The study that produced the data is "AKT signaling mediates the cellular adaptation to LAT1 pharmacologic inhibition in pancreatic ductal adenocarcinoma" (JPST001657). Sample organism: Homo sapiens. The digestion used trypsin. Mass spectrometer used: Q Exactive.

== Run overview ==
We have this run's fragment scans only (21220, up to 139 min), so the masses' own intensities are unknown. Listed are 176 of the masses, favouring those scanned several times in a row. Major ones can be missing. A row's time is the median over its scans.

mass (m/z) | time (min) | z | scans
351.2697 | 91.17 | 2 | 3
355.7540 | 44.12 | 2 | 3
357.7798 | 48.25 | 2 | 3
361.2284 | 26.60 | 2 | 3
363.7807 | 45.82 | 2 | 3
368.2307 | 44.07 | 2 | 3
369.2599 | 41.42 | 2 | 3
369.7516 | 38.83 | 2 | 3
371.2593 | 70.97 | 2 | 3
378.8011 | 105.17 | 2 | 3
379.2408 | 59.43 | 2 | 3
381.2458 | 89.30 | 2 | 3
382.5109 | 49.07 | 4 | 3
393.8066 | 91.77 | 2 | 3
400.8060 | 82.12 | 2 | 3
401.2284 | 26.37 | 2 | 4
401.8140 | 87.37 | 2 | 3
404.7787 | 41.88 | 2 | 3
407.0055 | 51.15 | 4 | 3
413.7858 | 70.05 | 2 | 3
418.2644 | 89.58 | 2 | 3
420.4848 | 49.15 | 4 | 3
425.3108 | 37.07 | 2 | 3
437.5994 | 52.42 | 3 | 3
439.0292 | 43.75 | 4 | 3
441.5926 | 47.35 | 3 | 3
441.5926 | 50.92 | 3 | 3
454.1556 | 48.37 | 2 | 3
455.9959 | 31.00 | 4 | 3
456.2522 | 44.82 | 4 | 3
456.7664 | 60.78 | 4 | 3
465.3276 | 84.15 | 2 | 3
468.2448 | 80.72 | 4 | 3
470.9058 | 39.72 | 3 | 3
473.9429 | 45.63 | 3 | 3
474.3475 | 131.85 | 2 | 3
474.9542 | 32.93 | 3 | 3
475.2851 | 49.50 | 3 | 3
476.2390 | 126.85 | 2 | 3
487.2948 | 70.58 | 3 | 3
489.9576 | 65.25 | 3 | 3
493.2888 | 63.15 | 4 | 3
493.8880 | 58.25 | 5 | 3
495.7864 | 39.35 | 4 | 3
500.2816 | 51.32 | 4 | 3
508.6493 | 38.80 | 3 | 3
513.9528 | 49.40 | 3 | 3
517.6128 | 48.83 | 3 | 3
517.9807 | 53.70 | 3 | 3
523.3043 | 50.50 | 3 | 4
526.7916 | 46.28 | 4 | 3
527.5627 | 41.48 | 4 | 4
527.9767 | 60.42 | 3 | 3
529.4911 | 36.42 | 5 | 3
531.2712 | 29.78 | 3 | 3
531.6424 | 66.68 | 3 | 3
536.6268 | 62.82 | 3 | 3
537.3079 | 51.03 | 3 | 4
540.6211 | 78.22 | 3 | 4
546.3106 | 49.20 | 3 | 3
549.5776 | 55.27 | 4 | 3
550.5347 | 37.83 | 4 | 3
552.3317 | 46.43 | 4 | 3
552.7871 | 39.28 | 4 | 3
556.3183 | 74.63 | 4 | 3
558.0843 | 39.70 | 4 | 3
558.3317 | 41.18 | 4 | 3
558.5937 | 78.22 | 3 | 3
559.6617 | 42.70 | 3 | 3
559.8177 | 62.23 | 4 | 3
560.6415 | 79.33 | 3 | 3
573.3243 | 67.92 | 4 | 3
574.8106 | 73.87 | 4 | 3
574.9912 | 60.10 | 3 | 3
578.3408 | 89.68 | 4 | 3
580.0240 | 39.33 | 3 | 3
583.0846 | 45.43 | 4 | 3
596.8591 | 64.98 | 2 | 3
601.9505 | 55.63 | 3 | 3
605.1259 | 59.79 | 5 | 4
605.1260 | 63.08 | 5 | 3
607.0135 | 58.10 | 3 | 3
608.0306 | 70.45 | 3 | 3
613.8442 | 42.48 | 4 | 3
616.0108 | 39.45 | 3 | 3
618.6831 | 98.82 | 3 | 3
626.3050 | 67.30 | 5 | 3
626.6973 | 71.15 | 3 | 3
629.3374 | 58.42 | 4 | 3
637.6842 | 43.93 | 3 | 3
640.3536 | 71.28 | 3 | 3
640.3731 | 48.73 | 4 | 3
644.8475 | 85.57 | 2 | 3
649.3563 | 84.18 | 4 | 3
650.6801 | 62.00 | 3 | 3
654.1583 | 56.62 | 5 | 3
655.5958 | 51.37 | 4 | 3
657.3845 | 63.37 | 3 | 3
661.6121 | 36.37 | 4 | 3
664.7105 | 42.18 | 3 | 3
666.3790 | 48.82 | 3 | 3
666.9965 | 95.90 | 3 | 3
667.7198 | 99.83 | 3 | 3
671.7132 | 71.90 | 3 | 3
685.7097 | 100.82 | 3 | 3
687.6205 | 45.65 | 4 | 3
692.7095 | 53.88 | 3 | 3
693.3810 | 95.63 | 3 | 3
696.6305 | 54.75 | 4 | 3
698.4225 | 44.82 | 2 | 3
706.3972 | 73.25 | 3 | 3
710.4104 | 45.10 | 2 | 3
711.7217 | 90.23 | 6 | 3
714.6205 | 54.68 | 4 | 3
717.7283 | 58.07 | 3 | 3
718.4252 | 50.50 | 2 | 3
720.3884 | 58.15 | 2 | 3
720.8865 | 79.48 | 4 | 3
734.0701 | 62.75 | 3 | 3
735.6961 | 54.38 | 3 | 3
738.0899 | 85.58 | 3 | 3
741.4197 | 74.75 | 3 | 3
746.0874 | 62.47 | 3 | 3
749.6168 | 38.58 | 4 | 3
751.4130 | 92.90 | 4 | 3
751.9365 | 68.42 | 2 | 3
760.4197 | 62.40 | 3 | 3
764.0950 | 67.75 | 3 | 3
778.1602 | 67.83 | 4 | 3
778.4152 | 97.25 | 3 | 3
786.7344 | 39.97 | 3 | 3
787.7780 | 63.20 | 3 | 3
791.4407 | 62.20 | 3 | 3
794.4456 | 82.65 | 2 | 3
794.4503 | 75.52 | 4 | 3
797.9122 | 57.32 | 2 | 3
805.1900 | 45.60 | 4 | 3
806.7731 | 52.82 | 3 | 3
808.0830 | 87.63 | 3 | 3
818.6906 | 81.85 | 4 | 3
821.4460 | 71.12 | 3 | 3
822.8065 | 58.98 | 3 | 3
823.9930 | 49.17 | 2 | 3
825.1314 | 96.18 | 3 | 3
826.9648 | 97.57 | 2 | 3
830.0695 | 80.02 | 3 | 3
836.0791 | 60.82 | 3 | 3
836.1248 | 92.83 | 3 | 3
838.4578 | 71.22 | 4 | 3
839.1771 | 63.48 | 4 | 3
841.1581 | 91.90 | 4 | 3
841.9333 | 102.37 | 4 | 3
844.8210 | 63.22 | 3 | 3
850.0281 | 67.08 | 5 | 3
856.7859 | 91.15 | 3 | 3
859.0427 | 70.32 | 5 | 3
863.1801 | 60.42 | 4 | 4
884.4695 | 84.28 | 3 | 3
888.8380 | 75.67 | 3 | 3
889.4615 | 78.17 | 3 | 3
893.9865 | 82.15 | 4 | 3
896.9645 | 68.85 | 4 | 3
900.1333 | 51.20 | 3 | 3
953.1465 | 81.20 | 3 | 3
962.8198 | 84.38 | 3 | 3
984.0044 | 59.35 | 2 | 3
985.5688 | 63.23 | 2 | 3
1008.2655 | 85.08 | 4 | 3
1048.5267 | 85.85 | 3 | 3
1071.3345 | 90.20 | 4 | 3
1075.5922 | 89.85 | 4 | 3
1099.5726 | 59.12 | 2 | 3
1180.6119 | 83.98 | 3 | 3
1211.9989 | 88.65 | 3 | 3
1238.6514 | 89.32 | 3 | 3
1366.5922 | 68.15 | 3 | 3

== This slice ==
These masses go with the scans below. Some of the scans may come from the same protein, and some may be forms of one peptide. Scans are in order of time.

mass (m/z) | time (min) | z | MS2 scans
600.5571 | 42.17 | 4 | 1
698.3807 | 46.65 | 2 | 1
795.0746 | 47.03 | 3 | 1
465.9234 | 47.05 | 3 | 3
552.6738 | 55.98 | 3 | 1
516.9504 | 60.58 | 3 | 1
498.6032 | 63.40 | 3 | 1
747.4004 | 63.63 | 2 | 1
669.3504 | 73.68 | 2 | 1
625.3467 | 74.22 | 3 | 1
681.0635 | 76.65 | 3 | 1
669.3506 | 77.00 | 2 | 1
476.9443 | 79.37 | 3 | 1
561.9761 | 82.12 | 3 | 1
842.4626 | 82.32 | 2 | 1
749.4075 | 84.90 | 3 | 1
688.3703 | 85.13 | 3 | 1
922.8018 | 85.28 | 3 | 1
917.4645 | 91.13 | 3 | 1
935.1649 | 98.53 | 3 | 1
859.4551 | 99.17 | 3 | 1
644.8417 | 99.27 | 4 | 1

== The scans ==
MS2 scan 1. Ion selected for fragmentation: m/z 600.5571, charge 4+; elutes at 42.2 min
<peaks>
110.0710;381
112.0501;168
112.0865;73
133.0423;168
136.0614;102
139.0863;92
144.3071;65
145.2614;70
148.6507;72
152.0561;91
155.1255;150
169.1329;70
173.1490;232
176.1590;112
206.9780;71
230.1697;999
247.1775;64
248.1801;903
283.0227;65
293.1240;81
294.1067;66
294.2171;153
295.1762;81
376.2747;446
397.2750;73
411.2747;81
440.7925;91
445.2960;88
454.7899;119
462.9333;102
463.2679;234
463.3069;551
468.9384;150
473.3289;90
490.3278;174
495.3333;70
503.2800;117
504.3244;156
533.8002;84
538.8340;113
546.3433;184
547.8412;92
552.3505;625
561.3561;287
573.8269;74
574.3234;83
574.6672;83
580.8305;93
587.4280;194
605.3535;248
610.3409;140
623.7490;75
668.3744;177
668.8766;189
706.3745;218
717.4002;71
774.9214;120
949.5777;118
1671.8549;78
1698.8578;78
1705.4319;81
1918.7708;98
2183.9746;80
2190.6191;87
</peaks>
Ranked matches: {"[TMT6plex]-K[TMT6plex]PHSVSN[Deamidated]GS[Phospho]PVC[Carbamidomethyl]M[Oxidation]SK[TMT6plex]": 0.85}
Source protein: Afadin- and alpha-actinin-binding protein (SSX2IP, Q9Y2D8)
Marked peaks:
376.2747  y1
463.3069  y2
610.3409  y3
587.4280  b1
294.2171  b1 2+
411.2747  b3 2+
454.7899  b4 2+
504.3244  b5 2+
547.8412  b6 2+
605.3535  b7 2+
445.2960  y2-H2O
546.3433  y3-CH4SO
706.3745  y4-CH4SO
538.8340  b6-H2O 2+
668.3744  b9-H3PO4 2+
110.0710  H immonium
133.0423  C(cam) immonium
230.1697  intact tag
668.8766  b9-H3PO4 2+ 13C

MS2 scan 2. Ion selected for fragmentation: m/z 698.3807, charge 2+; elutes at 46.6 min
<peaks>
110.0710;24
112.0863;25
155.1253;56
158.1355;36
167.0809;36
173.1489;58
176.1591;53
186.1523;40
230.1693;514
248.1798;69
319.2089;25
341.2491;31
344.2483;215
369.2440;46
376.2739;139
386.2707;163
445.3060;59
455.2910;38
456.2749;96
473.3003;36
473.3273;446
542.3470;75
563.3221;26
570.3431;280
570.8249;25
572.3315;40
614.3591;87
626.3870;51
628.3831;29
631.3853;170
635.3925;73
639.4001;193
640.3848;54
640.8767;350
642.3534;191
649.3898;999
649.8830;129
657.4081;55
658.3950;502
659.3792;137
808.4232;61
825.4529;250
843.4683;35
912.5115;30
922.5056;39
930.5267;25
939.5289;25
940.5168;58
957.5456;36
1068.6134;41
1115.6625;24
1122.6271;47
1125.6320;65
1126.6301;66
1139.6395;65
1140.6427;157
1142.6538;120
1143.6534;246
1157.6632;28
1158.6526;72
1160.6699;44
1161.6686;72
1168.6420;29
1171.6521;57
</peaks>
Ranked matches: {"[TMT6plex]-RSWPS[Phospho]PK[TMT6plex]": 0.99}
Source protein: Protein PRRC2A (PRRC2A, P48634)
Marked peaks:
376.2739  y1
473.3273  y2
386.2707  b1
473.3003  b2
659.3792  b3
542.3470  y3-H3PO4
639.4001  y4-H3PO4
912.5115  y6-H3PO4
455.2910  b2-H2O
456.2749  b2-NH3
642.3534  b3-NH3
825.4529  b5-H3PO4
922.5056  b6-H3PO4
445.3060  a2
631.3853  a3
649.3898  prec-H3PO4 2+
112.0863  R-NH3 immonium
230.1693  intact tag

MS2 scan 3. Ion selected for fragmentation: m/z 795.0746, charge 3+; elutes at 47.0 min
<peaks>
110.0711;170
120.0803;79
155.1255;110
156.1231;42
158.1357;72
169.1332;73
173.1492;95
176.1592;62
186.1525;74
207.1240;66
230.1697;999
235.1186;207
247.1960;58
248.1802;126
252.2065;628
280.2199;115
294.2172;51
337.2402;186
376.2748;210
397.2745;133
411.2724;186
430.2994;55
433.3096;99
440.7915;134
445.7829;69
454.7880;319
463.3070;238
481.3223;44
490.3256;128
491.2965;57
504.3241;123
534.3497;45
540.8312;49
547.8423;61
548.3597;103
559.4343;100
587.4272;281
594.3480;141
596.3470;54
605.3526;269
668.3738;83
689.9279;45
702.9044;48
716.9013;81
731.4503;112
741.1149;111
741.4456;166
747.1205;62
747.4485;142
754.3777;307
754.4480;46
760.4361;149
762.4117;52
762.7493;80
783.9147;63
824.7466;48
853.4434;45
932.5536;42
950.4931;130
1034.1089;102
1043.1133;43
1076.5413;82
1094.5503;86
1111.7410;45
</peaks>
Compared with scan 1, this peptide measures about 16.00 Da lighter. Shared peaks include scan 1's b1, b1 2+, b3 2+, b4 2+, b5 2+, y1 and y2. Moved by the same mass: scan 1's y3 to 594.3480.
Ranked matches: {"[TMT6plex]-K[TMT6plex]PHSVS[Phospho]N[Deamidated]GSPVC[Carbamidomethyl]MSK[TMT6plex]": 0.90}
Source protein: Afadin- and alpha-actinin-binding protein (SSX2IP, Q9Y2D8)
Marked peaks:
376.2748  y1
463.3070  y2
594.3480  y3
754.3777  y4
853.4434  y5
950.4931  y6
1094.5503  y8
587.4272  b1
294.2172  b1 2+
411.2724  b3 2+
454.7880  b4 2+
504.3241  b5 2+
1076.5413  y8-H2O
445.7829  b4-H2O 2+
596.3470  b7-H3PO4 2+
668.3738  b9-H3PO4 2+
716.9013  b10-H3PO4 2+
559.4343  a1
762.4117  prec-H3PO4 3+
110.0711  H immonium
230.1697  intact tag
762.7493  prec-H3PO4 3+ 13C

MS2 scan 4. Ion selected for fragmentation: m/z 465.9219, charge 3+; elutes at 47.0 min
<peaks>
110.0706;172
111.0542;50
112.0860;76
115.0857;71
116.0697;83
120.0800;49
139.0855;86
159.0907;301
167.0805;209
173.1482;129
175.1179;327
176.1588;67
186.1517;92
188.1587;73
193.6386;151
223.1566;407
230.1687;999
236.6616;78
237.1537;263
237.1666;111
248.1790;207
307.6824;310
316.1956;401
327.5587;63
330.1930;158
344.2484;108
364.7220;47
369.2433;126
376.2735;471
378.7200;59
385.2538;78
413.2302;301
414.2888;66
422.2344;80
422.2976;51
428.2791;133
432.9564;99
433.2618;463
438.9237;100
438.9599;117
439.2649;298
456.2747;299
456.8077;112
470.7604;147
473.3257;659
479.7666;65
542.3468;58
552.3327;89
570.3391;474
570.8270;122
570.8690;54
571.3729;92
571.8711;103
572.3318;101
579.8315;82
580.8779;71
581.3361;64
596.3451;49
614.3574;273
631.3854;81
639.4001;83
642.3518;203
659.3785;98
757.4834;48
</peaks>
The same neutral mass as scan 2, at another charge and at about the same time. Shared peaks include scan 2's b3, y1 and y2.
Ranked matches: {"[TMT6plex]-RSWPS[Phospho]PK[TMT6plex]": 0.99}
Source protein: Protein PRRC2A (PRRC2A, P48634)
Marked peaks:
376.2735  y1
473.3257  y2
237.1666  y2 2+
193.6386  b1 2+
237.1537  b2 2+
659.3785  b3
330.1930  b3 2+
378.7200  b4 2+
542.3468  y3-H3PO4
639.4001  y4-H3PO4
456.2747  b2-NH3
642.3518  b3-NH3
413.2302  b5-H3PO4 2+
631.3854  a3
433.2618  prec-H3PO4 3+
112.0860  R-NH3 immonium
159.0907  W immonium
230.1687  intact tag

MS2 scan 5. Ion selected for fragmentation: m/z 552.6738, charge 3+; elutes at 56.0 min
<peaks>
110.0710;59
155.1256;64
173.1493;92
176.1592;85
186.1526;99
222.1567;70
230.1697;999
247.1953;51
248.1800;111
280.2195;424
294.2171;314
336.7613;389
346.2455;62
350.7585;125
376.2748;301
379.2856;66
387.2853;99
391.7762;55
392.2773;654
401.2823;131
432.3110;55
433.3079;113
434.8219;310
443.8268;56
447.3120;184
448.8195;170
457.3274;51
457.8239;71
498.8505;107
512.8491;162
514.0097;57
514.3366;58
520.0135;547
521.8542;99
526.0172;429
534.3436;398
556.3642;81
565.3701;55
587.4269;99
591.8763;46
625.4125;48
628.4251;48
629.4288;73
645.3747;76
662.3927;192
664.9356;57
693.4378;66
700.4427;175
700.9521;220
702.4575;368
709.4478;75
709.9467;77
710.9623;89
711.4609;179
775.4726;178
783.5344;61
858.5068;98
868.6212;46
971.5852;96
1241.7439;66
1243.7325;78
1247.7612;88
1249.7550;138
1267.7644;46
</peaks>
Ranked matches: {"[TMT6plex]-K[TMT6plex]LT[Phospho]LQSAK[TMT6plex]": 0.99}
Source protein: Merlin (NF2, P35240)
Marked peaks:
376.2748  y1
447.3120  y2
534.3436  y3
587.4269  b1
294.2171  b1 2+
350.7585  b2 2+
645.3747  y4-NH3
392.2773  b3-H3PO4 2+
448.8195  b4-H3PO4 2+
512.8491  b5-H3PO4 2+
556.3642  b6-H3PO4 2+
520.0135  prec-H3PO4 3+
230.1697  intact tag

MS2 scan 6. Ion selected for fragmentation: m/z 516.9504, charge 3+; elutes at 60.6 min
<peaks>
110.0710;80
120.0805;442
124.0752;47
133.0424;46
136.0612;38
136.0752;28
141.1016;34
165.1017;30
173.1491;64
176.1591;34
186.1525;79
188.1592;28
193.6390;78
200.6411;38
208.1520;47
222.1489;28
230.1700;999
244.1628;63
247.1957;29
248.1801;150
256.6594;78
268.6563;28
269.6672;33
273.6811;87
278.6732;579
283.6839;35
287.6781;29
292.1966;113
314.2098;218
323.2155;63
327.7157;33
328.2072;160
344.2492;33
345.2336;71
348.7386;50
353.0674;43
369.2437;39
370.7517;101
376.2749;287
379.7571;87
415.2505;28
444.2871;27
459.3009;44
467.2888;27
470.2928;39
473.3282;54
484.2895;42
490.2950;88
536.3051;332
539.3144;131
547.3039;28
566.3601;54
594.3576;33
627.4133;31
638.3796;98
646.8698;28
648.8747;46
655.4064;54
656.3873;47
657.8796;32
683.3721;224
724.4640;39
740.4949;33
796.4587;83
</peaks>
Ranked matches: {"[TMT6plex]-RTS[Phospho]VLFC[Carbamidomethyl]K[TMT6plex]": 0.98}
Source protein: Isoform 2 of Bromodomain-containing protein 1 (BRD1, O95696-2)
Marked peaks:
376.2749  y1
536.3051  y2
268.6563  y2 2+
683.3721  y3
796.4587  y4
193.6390  b1 2+
244.1628  b2 2+
470.2928  b2-NH3
278.6732  b3-H3PO4 2+
655.4064  b4-H3PO4
328.2072  b4-H3PO4 2+
484.2895  prec-H3PO4 3+
120.0805  F immonium
133.0424  C(cam) immonium
230.1700  intact tag

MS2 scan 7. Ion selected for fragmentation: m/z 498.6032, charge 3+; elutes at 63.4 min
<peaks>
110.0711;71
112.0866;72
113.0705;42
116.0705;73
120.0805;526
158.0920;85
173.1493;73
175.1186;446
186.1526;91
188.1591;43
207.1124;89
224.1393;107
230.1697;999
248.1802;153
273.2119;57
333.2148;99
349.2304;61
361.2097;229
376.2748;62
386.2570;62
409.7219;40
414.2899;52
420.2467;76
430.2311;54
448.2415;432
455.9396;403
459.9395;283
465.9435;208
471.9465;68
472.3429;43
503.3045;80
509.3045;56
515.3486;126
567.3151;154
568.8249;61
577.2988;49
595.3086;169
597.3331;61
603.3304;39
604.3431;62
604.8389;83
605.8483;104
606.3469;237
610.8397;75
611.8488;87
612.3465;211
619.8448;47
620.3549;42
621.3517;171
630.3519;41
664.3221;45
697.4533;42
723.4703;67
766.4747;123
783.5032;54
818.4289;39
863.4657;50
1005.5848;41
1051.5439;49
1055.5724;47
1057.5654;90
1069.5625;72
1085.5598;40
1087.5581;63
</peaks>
Ranked matches: {"[TMT6plex]-MSFSS[Phospho]LK[TMT6plex]R": 0.50, "[TMT6plex]-MSFS[Phospho]SLK[TMT6plex]R": 0.45}
Source protein: Merlin (NF2, P35240)
Marked peaks (top candidate):
175.1186  y1
361.2097  b1
448.2415  b2
595.3086  b3
158.0920  y1-NH3
515.3486  y2-NH3
430.2311  b2-H2O
577.2988  b3-H2O
664.3221  b4-H2O
333.2148  a1
420.2467  a2
567.3151  a3
465.9435  prec-H3PO4 3+
112.0866  R-NH3 immonium
120.0805  F immonium
230.1697  intact tag

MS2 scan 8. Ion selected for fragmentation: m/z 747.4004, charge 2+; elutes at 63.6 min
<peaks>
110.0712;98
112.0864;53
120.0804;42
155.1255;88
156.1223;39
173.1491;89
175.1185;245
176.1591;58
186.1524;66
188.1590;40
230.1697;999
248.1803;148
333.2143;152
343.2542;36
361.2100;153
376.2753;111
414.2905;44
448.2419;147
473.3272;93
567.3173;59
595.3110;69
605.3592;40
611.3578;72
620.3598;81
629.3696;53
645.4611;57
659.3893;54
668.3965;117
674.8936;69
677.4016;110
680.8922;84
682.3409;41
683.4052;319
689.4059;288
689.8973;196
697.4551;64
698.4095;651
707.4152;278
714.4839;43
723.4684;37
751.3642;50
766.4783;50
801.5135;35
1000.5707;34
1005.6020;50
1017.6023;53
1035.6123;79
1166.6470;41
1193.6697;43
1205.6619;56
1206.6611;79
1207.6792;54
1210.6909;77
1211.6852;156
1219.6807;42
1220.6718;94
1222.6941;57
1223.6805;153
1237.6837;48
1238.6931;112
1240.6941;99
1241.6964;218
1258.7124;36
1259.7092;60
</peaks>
Ranked matches: {"[TMT6plex]-MSFSS[Phospho]LK[TMT6plex]R": 0.99}
Source protein: Merlin (NF2, P35240)
Marked peaks:
175.1185  y1
645.4611  y3
361.2100  b1
448.2419  b2
595.3110  b3
682.3409  b4
714.4839  y4-H3PO4
801.5135  y5-H3PO4
1035.6123  y7-H3PO4
751.3642  b5-H3PO4
611.3578  b7-H3PO4 2+
333.2143  a1
567.3173  a3
698.4095  prec-H3PO4 2+
112.0864  R-NH3 immonium
120.0804  F immonium
230.1697  intact tag

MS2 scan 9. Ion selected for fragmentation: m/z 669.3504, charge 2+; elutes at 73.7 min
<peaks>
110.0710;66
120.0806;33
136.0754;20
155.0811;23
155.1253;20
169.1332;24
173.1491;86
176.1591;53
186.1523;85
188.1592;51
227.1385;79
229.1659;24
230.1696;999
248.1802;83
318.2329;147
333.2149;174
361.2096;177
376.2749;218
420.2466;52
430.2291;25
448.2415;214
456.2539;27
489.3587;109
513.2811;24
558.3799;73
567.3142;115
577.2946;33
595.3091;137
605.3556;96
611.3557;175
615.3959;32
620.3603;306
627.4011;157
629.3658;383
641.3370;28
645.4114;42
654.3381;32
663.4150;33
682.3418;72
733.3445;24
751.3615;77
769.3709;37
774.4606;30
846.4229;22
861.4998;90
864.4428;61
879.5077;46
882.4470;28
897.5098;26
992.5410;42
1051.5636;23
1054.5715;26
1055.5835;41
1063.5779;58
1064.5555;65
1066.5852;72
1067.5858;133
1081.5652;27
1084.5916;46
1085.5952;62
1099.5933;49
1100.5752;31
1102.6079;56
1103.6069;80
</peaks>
Compared with scan 8, this peptide measures about 156.10 Da lighter. Shared peaks include that scan's b1, b2, b3 and b4. Shifted by that mass: that scan's y3 to 489.3587 (y2 here).
Ranked matches: {"[TMT6plex]-MSFSS[Phospho]LK[TMT6plex]": 0.99}
Source protein: Merlin (NF2, P35240)
Marked peaks:
376.2749  y1
489.3587  y2
361.2096  b1
448.2415  b2
595.3091  b3
682.3418  b4
558.3799  y3-H3PO4
645.4114  y4-H3PO4
879.5077  y6-H3PO4
430.2291  b2-H2O
577.2946  b3-H2O
751.3615  b5-H3PO4
864.4428  b6-H3PO4
333.2149  a1
420.2466  a2
567.3142  a3
620.3603  prec-H3PO4 2+
120.0806  F immonium
230.1696  intact tag

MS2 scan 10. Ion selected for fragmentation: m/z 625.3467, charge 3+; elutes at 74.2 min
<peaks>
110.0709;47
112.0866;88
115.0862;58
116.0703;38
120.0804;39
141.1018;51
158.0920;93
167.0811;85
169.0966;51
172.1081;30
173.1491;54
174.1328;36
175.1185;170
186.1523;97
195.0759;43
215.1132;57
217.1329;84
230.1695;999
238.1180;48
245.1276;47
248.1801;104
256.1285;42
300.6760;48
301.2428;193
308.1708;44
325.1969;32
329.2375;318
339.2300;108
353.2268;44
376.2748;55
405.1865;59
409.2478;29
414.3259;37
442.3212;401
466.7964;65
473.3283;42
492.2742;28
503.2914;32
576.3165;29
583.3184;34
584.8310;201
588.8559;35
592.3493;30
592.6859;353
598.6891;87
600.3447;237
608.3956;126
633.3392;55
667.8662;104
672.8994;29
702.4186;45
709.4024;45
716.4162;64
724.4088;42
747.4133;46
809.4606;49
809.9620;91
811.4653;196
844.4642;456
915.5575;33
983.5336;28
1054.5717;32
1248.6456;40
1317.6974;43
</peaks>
Ranked matches: {"[TMT6plex]-VLPS[Phospho]PARPFPASLGR": 0.99}
Source protein: Protein PRRC2A (PRRC2A, P48634)
Marked peaks:
175.1185  y1
503.2914  y5
600.3447  y6
300.6760  y6 2+
747.4133  y7
844.4642  y8
584.8310  y11 2+
329.2375  b1
442.3212  b2
158.0920  y1-NH3
215.1132  y2-NH3
583.3184  y6-NH3
983.5336  y9-NH3
492.2742  y9-NH3 2+
1054.5717  y10-NH3
576.3165  y11-NH3 2+
667.8662  y13-H3PO4 2+
724.4088  y14-H3PO4 2+
608.3956  b4-H3PO4
466.7964  b7-H3PO4 2+
588.8559  b9-H3PO4 2+
672.8994  b11-H3PO4 2+
716.4162  b12-H3PO4 2+
301.2428  a1
414.3259  a2
592.6859  prec-H3PO4 3+
141.1018  internal PA-CO
169.0966  internal PA
217.1329  internal PF-CO
238.1180  internal PAS-H2O
245.1276  internal PF
256.1285  internal PAS
325.1969  internal PAR
112.0866  R-NH3 immonium
120.0804  F immonium
230.1695  intact tag

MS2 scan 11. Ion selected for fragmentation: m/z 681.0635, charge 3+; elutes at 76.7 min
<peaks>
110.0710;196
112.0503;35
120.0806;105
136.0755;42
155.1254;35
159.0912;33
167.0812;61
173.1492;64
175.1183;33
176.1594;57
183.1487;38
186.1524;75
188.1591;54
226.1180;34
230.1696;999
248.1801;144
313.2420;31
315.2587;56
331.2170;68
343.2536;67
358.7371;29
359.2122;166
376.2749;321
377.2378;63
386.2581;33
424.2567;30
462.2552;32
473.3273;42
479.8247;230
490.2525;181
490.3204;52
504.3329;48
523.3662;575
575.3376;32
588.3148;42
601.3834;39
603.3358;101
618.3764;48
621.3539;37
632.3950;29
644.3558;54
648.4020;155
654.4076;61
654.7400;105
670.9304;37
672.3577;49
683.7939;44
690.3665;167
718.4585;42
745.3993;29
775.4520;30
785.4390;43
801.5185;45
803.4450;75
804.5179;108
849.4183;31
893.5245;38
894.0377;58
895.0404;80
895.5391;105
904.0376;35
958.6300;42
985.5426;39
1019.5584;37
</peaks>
Ranked matches: {"[TMT6plex]-EMISLLS[Phospho]PQK[TMT6plex]K[TMT6plex]": 0.98}
Source protein: Afadin- and alpha-actinin-binding protein (SSX2IP, Q9Y2D8)
Marked peaks:
376.2749  y1
479.8247  y4 2+
359.2122  b1
490.2525  b2
603.3358  b3
690.3665  b4
803.4450  b5
670.9304  y8-H3PO4 2+
672.3577  b4-H2O
785.4390  b5-H2O
331.2170  a1
462.2552  a2
575.3376  a3
775.4520  a5
648.4020  prec-H3PO4 3+
230.1696  intact tag

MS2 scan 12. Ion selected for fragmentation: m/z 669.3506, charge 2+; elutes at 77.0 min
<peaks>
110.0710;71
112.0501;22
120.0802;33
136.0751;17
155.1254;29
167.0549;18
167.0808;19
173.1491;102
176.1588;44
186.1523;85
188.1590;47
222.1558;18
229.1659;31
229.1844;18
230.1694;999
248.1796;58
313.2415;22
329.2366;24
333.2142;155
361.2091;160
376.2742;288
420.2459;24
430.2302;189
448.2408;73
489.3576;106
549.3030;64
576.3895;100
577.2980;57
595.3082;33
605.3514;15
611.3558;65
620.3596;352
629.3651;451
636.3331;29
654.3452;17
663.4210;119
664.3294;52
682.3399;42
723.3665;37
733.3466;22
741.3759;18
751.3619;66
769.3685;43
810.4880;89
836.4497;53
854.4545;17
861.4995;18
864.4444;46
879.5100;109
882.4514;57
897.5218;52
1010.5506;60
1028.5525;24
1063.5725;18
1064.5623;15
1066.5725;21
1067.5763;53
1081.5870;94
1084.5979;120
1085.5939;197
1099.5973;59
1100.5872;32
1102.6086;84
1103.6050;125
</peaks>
The same precursor as scan 9, but 3 min later. A modification may sit on another residue here, which would move the fragments between the two sites. The peaks in common include scan 9's b1, y1 and y2.
Ranked matches: {"[TMT6plex]-MS[Phospho]FSSLK[TMT6plex]": 0.95}
Source protein: Merlin (NF2, P35240)
Marked peaks:
376.2742  y1
489.3576  y2
576.3895  y3
663.4210  y4
810.4880  y5
361.2091  b1
879.5100  y6-H3PO4
430.2302  b2-H3PO4
577.2980  b3-H3PO4
664.3294  b4-H3PO4
751.3619  b5-H3PO4
864.4444  b6-H3PO4
333.2142  a1
620.3596  prec-H3PO4 2+
120.0802  F immonium
230.1694  intact tag

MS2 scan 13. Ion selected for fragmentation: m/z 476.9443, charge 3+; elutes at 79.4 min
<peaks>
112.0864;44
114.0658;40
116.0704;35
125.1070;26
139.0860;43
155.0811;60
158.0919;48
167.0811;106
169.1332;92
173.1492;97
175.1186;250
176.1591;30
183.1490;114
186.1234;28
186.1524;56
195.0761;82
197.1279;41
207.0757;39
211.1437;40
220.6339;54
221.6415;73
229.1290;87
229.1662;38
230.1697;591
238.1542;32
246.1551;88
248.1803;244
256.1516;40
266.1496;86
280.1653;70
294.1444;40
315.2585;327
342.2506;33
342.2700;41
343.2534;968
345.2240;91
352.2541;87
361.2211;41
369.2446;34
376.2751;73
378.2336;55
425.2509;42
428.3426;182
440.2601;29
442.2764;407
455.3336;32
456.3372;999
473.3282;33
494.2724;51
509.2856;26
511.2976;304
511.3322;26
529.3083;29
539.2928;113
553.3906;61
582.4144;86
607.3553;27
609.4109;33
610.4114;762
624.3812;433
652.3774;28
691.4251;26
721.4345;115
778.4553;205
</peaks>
Ranked matches: {"[TMT6plex]-LIPGPLS[Phospho]PVAR": 0.99}
Source protein: Protein PRRC2A (PRRC2A, P48634)
Marked peaks:
175.1186  y1
246.1551  y2
345.2240  y3
442.2764  y4
221.6415  y4 2+
343.2534  b1
456.3372  b2
553.3906  b3
610.4114  b4
158.0919  y1-NH3
229.1290  y2-NH3
425.2509  y4-NH3
511.2976  y5-H3PO4
256.1516  y5-H3PO4 2+
624.3812  y6-H3PO4
721.4345  y7-H3PO4
361.2211  y7-H3PO4 2+
778.4553  y8-H3PO4
315.2585  a1
428.3426  a2
582.4144  a4
155.0811  internal PG
169.1332  internal PV-CO
183.1490  internal IP-CO
197.1279  internal PV
211.1437  internal IP
112.0864  R-NH3 immonium
230.1697  intact tag

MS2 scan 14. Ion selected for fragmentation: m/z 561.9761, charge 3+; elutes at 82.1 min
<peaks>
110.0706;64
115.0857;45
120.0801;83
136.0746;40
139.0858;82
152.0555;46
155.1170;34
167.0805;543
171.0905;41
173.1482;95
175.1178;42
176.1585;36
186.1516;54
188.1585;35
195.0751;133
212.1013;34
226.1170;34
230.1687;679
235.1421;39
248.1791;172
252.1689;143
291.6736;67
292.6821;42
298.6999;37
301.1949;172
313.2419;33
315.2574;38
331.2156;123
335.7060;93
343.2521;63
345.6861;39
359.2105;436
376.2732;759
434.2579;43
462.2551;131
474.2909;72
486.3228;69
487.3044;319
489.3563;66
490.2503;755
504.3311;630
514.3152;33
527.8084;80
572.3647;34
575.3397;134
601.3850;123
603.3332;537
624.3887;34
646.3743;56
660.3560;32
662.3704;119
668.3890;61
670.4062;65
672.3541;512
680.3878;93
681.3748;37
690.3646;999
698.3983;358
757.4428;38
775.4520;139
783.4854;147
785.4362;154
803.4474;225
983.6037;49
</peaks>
Relative to scan 11, this peptide measures about 357.26 Da lighter. Shared peaks include scan 11's b1, b2, b3, b4, b5 and y1. Shifted by that mass, divided by the ion's charge: that scan's y4 2+ to 301.1949 (y3 2+ here).
Ranked matches: {"[TMT6plex]-EMISLLS[Phospho]PQK[TMT6plex]": 0.99}
Source protein: Afadin- and alpha-actinin-binding protein (SSX2IP, Q9Y2D8)
Marked peaks:
376.2732  y1
504.3311  y2
601.3850  y3
301.1949  y3 2+
359.2105  b1
490.2503  b2
603.3332  b3
690.3646  b4
803.4474  b5
486.3228  y2-H2O
487.3044  y2-NH3
292.6821  y3-NH3 2+
670.4062  y4-H3PO4
335.7060  y4-H3PO4 2+
783.4854  y5-H3PO4
983.6037  y7-H3PO4
672.3541  b4-H2O
785.4362  b5-H2O
331.2156  a1
462.2551  a2
575.3397  a3
662.3704  a4
775.4520  a5
226.1170  internal PQ
230.1687  intact tag

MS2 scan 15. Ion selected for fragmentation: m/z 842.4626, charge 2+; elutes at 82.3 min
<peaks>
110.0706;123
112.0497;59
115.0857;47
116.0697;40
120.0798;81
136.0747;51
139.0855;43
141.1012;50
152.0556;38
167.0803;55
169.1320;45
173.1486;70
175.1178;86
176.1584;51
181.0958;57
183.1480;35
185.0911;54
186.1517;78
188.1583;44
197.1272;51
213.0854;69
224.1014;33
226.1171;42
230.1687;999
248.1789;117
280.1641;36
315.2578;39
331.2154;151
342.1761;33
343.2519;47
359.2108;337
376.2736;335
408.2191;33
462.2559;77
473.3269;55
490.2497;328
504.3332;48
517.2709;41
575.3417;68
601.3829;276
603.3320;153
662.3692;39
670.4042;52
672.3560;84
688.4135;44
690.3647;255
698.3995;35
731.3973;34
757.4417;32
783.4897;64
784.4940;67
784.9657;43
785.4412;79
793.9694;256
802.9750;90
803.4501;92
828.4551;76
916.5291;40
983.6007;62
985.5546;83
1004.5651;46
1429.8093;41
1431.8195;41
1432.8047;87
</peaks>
Same neutral mass as scan 14, in a different charge state and at about the same time. Shared peaks include scan 14's b1, b2, b3, b4, b5, y1, y2 and y3.
Ranked matches: {"[TMT6plex]-EMISLLS[Phospho]PQK[TMT6plex]": 0.99}
Source protein: Afadin- and alpha-actinin-binding protein (SSX2IP, Q9Y2D8)
Marked peaks:
376.2736  y1
504.3332  y2
601.3829  y3
359.2108  b1
490.2497  b2
603.3320  b3
690.3647  b4
803.4501  b5
916.5291  b6
670.4042  y4-H3PO4
783.4897  y5-H3PO4
983.6007  y7-H3PO4
672.3560  b4-H2O
785.4412  b5-H2O
985.5546  b7-H3PO4
331.2154  a1
462.2559  a2
575.3417  a3
662.3692  a4
226.1171  internal PQ
230.1687  intact tag

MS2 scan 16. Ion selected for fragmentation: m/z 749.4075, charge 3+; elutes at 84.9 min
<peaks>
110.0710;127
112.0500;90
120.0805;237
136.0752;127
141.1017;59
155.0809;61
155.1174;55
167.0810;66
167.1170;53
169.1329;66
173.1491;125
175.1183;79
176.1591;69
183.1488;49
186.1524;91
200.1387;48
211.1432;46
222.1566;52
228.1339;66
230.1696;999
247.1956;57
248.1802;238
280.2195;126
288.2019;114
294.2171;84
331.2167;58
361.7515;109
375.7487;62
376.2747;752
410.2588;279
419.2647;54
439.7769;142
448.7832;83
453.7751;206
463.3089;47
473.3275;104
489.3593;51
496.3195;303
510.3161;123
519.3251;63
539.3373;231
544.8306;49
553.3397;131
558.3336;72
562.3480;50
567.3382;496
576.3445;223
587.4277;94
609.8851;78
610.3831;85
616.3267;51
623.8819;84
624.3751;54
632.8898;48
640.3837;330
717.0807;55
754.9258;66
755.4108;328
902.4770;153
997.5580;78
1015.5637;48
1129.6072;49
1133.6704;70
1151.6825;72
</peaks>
Ranked matches: {"[TMT6plex]-K[TMT6plex]YS[Phospho]SLNLFDTYK[TMT6plex]": 0.60, "[TMT6plex]-K[TMT6plex]YSS[Phospho]LNLFDTYK[TMT6plex]": 0.40}
Source protein: Protein PRRC2A (PRRC2A, P48634)
Marked peaks (top candidate):
376.2747  y1
539.3373  y2
640.3837  y3
755.4108  y4
902.4770  y5
1015.5637  y6
1129.6072  y7
587.4277  b1
294.2171  b1 2+
375.7487  b2 2+
616.3267  b6 2+
997.5580  y6-H2O
410.2588  b3-H3PO4 2+
453.7751  b4-H3PO4 2+
510.3161  b5-H3PO4 2+
1133.6704  b6-H3PO4
567.3382  b6-H3PO4 2+
623.8819  b7-H3PO4 2+
754.9258  b9-H3PO4 2+
200.1387  internal LN-CO
228.1339  internal LN
120.0805  F immonium
136.0752  Y immonium
230.1696  intact tag

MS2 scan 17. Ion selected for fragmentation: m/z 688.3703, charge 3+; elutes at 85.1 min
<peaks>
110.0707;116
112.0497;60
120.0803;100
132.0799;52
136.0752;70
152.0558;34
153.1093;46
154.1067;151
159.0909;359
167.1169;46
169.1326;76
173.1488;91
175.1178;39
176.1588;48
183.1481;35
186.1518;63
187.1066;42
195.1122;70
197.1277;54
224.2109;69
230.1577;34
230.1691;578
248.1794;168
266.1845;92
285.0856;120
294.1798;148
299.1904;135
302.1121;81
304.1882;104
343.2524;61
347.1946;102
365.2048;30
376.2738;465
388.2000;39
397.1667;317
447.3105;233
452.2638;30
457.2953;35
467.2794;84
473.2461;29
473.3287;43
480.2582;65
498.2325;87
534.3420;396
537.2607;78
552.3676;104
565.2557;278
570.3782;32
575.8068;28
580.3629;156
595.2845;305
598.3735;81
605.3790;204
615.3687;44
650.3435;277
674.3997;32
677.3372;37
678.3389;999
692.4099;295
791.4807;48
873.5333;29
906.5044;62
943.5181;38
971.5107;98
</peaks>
Ranked matches: {"[TMT6plex]-S[Phospho]PALPPVWDVSASAK[TMT6plex]": 0.99}
Source protein: Homeobox protein DLX-6 (DLX6, P56179)
Marked peaks:
376.2738  y1
447.3105  y2
534.3420  y3
605.3790  y4
692.4099  y5
791.4807  y6
906.5044  y7
397.1667  b1
565.2557  b3
678.3389  b4
971.5107  b7
674.3997  y5-H2O
467.2794  b3-H3PO4
580.3629  b4-H3PO4
873.5333  b7-H3PO4
537.2607  a3
650.3435  a4
943.5181  a7
167.1169  internal PP-CO
169.1326  internal PV-CO
187.1066  internal VS
195.1122  internal PP
197.1277  internal PV
294.1798  internal PPV
302.1121  internal WD
480.2582  internal PPVW
498.2325  internal PVWD
595.2845  internal PPVWD
159.0909  W immonium
230.1691  intact tag

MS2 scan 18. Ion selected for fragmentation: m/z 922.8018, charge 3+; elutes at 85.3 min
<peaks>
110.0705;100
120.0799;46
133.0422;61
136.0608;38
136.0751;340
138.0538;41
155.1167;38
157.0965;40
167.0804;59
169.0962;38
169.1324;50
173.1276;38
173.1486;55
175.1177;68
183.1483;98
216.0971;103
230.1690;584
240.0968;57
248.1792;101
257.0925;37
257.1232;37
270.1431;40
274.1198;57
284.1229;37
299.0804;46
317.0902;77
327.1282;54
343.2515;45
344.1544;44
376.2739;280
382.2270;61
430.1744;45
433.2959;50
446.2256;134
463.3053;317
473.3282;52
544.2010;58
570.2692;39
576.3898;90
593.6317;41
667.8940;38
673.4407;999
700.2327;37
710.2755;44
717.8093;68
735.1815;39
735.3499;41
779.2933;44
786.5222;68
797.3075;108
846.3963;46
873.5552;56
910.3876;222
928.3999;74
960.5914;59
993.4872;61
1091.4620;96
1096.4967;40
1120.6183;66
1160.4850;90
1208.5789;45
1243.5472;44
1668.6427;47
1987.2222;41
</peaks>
Ranked matches: {"[TMT6plex]-M[Oxidation]S[Phospho]PSSLYSQQVLC[Carbamidomethyl]SSIPLSK[TMT6plex]": 0.99}
Source protein: Afadin- and alpha-actinin-binding protein (SSX2IP, Q9Y2D8)
Marked peaks:
376.2739  y1
463.3053  y2
576.3898  y3
673.4407  y4
786.5222  y5
873.5552  y6
960.5914  y7
1120.6183  y8
544.2010  b2
928.3999  b6
1091.4620  b7
446.2256  b2-H3PO4
710.2755  b4-H2O
797.3075  b5-H2O
910.3876  b6-H2O
993.4872  b7-H3PO4
1160.4850  b8-H2O
1208.5789  b9-H3PO4
216.0971  internal SQ
257.1232  internal QQ
274.1198  internal LC[Carbamidomethyl]
344.1544  internal SQQ
133.0422  C(cam) immonium
136.0751  Y immonium
230.1690  intact tag

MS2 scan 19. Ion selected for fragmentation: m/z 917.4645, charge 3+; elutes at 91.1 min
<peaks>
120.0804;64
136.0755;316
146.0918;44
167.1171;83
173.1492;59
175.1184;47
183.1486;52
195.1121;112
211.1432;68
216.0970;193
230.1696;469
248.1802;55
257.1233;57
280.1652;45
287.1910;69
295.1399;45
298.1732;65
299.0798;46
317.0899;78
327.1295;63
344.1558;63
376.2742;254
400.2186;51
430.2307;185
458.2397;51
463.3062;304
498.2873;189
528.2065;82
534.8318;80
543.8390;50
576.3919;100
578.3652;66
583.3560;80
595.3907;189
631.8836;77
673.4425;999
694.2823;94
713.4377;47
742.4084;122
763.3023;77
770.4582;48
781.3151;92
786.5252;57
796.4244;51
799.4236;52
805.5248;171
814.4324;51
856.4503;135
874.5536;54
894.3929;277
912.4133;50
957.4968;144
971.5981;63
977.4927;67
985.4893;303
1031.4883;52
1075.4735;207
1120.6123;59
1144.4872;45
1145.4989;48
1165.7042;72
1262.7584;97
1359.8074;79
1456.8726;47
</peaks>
Compared with scan 18, this peptide measures about 16.01 Da lighter. The peaks in common include that scan's y1, y2, y3, y4, y5 and y8. Moved by the same mass: scan 18's b7 to 1075.4735.
Ranked matches: {"[TMT6plex]-MS[Phospho]PSSLYSQQVLC[Carbamidomethyl]SSIPLSK[TMT6plex]": 0.90}
Source protein: Afadin- and alpha-actinin-binding protein (SSX2IP, Q9Y2D8)
Marked peaks:
376.2742  y1
463.3062  y2
576.3919  y3
673.4425  y4
786.5252  y5
1120.6123  y8
528.2065  b2
912.4133  b6
1075.4735  b7
430.2307  b2-H3PO4
694.2823  b4-H2O
781.3151  b5-H2O
814.4324  b6-H3PO4
894.3929  b6-H2O
977.4927  b7-H3PO4
1144.4872  b8-H2O
183.1486  internal IP-CO
211.1432  internal IP
216.0970  internal SQ
257.1233  internal QQ
280.1652  internal SIP-H2O
298.1732  internal SIP
344.1558  internal SQQ
136.0755  Y immonium
230.1696  intact tag
1145.4989  b8-H2O 13C

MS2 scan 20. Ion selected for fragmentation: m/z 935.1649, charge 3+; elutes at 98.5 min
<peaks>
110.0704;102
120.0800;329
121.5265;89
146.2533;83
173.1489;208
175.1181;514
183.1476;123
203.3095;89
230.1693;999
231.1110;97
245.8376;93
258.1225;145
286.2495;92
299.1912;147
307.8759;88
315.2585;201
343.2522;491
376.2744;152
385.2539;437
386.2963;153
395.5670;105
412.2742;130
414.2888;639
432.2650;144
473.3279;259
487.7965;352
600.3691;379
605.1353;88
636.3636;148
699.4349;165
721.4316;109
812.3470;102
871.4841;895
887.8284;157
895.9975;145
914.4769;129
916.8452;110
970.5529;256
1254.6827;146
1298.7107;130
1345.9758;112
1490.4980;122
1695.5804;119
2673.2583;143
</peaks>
Ranked matches: {"[TMT6plex]-LAWVGDVFTATPAEPRPLTS[Phospho]PLR": 0.75, "[TMT6plex]-LAWVGDVFTATPAEPRPLT[Phospho]SPLR": 0.05}
Source protein: Protein PRRC2A (PRRC2A, P48634)
Marked peaks (top candidate):
175.1181  y1
385.2539  y3
343.2522  b1
414.2888  b2
600.3691  b3
699.4349  b4
871.4841  b6
970.5529  b7
315.2585  a1
386.2963  a2
258.1225  internal AW
120.0800  F immonium
230.1693  intact tag

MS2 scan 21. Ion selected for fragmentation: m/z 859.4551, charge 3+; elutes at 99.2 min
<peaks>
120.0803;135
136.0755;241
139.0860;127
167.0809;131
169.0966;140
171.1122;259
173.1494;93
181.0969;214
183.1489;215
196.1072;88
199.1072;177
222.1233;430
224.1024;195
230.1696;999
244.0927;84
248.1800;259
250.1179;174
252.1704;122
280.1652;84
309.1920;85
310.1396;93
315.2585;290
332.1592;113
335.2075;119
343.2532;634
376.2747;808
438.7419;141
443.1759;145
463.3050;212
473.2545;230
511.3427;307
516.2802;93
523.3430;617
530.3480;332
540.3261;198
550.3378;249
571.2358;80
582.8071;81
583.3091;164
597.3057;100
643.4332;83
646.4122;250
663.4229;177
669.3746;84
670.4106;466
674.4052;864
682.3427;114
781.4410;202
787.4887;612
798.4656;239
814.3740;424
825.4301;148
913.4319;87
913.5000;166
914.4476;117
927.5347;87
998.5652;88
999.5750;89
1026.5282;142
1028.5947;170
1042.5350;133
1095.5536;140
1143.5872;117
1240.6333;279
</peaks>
Ranked matches: {"[TMT6plex]-LPAYLATS[Phospho]PIPTEDQFFK[TMT6plex]": 0.65, "[TMT6plex]-LPAYLAT[Phospho]SPIPTEDQFFK[TMT6plex]": 0.30}
Source protein: Phosphatidate phosphatase LPIN2 (LPIN2, Q92539)
Marked peaks (top candidate):
376.2747  y1
523.3430  y2
670.4106  y3
798.4656  y4
913.5000  y5
1042.5350  y6
1143.5872  y7
1240.6333  y8
343.2532  b1
511.3427  b3
674.4052  b4
787.4887  b5
781.4410  y4-NH3
1028.5947  b8-H3PO4
315.2585  a1
646.4122  a4
169.0966  internal PA
171.1122  internal PT-CO
181.0969  internal PT-H2O
199.1072  internal PT
244.0927  internal DQ
332.1592  internal PAY
443.1759  internal PTED
516.2802  internal PAYLA
571.2358  internal PTEDQ
120.0803  F immonium
136.0755  Y immonium
230.1696  intact tag

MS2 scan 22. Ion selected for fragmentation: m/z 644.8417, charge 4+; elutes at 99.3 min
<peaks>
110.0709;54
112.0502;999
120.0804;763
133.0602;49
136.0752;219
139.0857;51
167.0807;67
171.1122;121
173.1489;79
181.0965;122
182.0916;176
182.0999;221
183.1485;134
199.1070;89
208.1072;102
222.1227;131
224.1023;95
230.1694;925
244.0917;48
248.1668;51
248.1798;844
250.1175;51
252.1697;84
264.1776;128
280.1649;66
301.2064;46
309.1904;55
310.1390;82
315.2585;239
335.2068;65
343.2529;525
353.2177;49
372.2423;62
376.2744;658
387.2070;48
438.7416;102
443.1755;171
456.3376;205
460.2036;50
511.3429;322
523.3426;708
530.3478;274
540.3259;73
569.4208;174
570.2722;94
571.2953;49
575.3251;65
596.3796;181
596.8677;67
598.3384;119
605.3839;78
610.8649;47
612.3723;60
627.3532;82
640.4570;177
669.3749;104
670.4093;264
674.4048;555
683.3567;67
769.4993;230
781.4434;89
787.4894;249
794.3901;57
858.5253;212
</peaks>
Ranked matches: {"[TMT6plex]-LPAYLATS[Phospho]PIPTEDQFFK[TMT6plex]": 0.75, "[TMT6plex]-LPAYLAT[Phospho]SPIPTEDQFFK[TMT6plex]": 0.10}
Source protein: Phosphatidate phosphatase LPIN2 (LPIN2, Q92539)
Marked peaks (top candidate):
376.2744  y1
523.3426  y2
670.4093  y3
343.2529  b1
511.3429  b3
674.4048  b4
787.4894  b5
858.5253  b6
781.4434  y4-NH3
315.2585  a1
443.1755  internal PTED
120.0804  F immonium
136.0752  Y immonium
230.1694  intact tag

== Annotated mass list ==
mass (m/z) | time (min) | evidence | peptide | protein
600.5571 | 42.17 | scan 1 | [TMT6plex]-K[TMT6plex]PHSVSN[Deamidated]GS[Phospho]PVC[Carbamidomethyl]M[Oxidation]SK[TMT6plex] | SSX2IP
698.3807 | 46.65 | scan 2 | [TMT6plex]-RSWPS[Phospho]PK[TMT6plex] | PRRC2A
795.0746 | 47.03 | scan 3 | [TMT6plex]-K[TMT6plex]PHSVS[Phospho]N[Deamidated]GSPVC[Carbamidomethyl]MSK[TMT6plex] | SSX2IP
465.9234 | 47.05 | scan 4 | [TMT6plex]-RSWPS[Phospho]PK[TMT6plex] | PRRC2A
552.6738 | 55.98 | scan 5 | [TMT6plex]-K[TMT6plex]LT[Phospho]LQSAK[TMT6plex] | NF2
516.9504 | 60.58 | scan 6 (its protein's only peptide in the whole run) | [TMT6plex]-RTS[Phospho]VLFC[Carbamidomethyl]K[TMT6plex] | BRD1 (rests on one peptide)
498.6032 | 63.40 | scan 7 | [TMT6plex]-MSFSS[Phospho]LK[TMT6plex]R (site uncertain) | NF2
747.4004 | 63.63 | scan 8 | [TMT6plex]-MSFSS[Phospho]LK[TMT6plex]R | NF2
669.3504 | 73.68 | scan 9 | [TMT6plex]-MSFSS[Phospho]LK[TMT6plex] | NF2
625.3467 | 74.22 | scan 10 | [TMT6plex]-VLPS[Phospho]PARPFPASLGR | PRRC2A
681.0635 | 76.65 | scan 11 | [TMT6plex]-EMISLLS[Phospho]PQK[TMT6plex]K[TMT6plex] | SSX2IP
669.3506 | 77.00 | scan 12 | [TMT6plex]-MS[Phospho]FSSLK[TMT6plex] | NF2
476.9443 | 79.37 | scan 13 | [TMT6plex]-LIPGPLS[Phospho]PVAR | PRRC2A
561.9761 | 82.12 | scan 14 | [TMT6plex]-EMISLLS[Phospho]PQK[TMT6plex] | SSX2IP
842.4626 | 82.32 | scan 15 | [TMT6plex]-EMISLLS[Phospho]PQK[TMT6plex] | SSX2IP
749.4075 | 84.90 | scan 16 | [TMT6plex]-K[TMT6plex]YS[Phospho]SLNLFDTYK[TMT6plex] (site uncertain) | PRRC2A
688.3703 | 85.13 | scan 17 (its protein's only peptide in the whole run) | [TMT6plex]-S[Phospho]PALPPVWDVSASAK[TMT6plex] | DLX6 (rests on one peptide)
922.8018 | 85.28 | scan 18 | [TMT6plex]-M[Oxidation]S[Phospho]PSSLYSQQVLC[Carbamidomethyl]SSIPLSK[TMT6plex] | SSX2IP
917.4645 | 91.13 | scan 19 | [TMT6plex]-MS[Phospho]PSSLYSQQVLC[Carbamidomethyl]SSIPLSK[TMT6plex] | SSX2IP
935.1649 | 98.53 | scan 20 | [TMT6plex]-LAWVGDVFTATPAEPRPLTS[Phospho]PLR (site uncertain) | PRRC2A
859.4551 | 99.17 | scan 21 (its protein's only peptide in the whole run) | [TMT6plex]-LPAYLATS[Phospho]PIPTEDQFFK[TMT6plex] (site uncertain) | LPIN2 (rests on one peptide)
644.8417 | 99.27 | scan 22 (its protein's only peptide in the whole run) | [TMT6plex]-LPAYLATS[Phospho]PIPTEDQFFK[TMT6plex] (site uncertain) | LPIN2 (rests on one peptide)

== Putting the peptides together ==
- Scans 1, 3, 11, 14, 15, 18 and 19: 4 peptides of Afadin- and alpha-actinin-binding protein (SSX2IP, Q9Y2D8). These scans cover residues 28-47, 287-297 and 518-532 of its 614 residues.
- Scans 2, 4, 10, 13, 16 and 20: 5 peptides of Protein PRRC2A (PRRC2A, P48634). These scans cover residues 16-27, 789-811, 1213-1223, 1431-1437 and 2033-2047 of its 2157 residues.
- Scans 5, 7, 8, 9 and 12: 3 peptides of Merlin (NF2, P35240). These scans cover residues 9-16 and 579-586 of its 595 residues.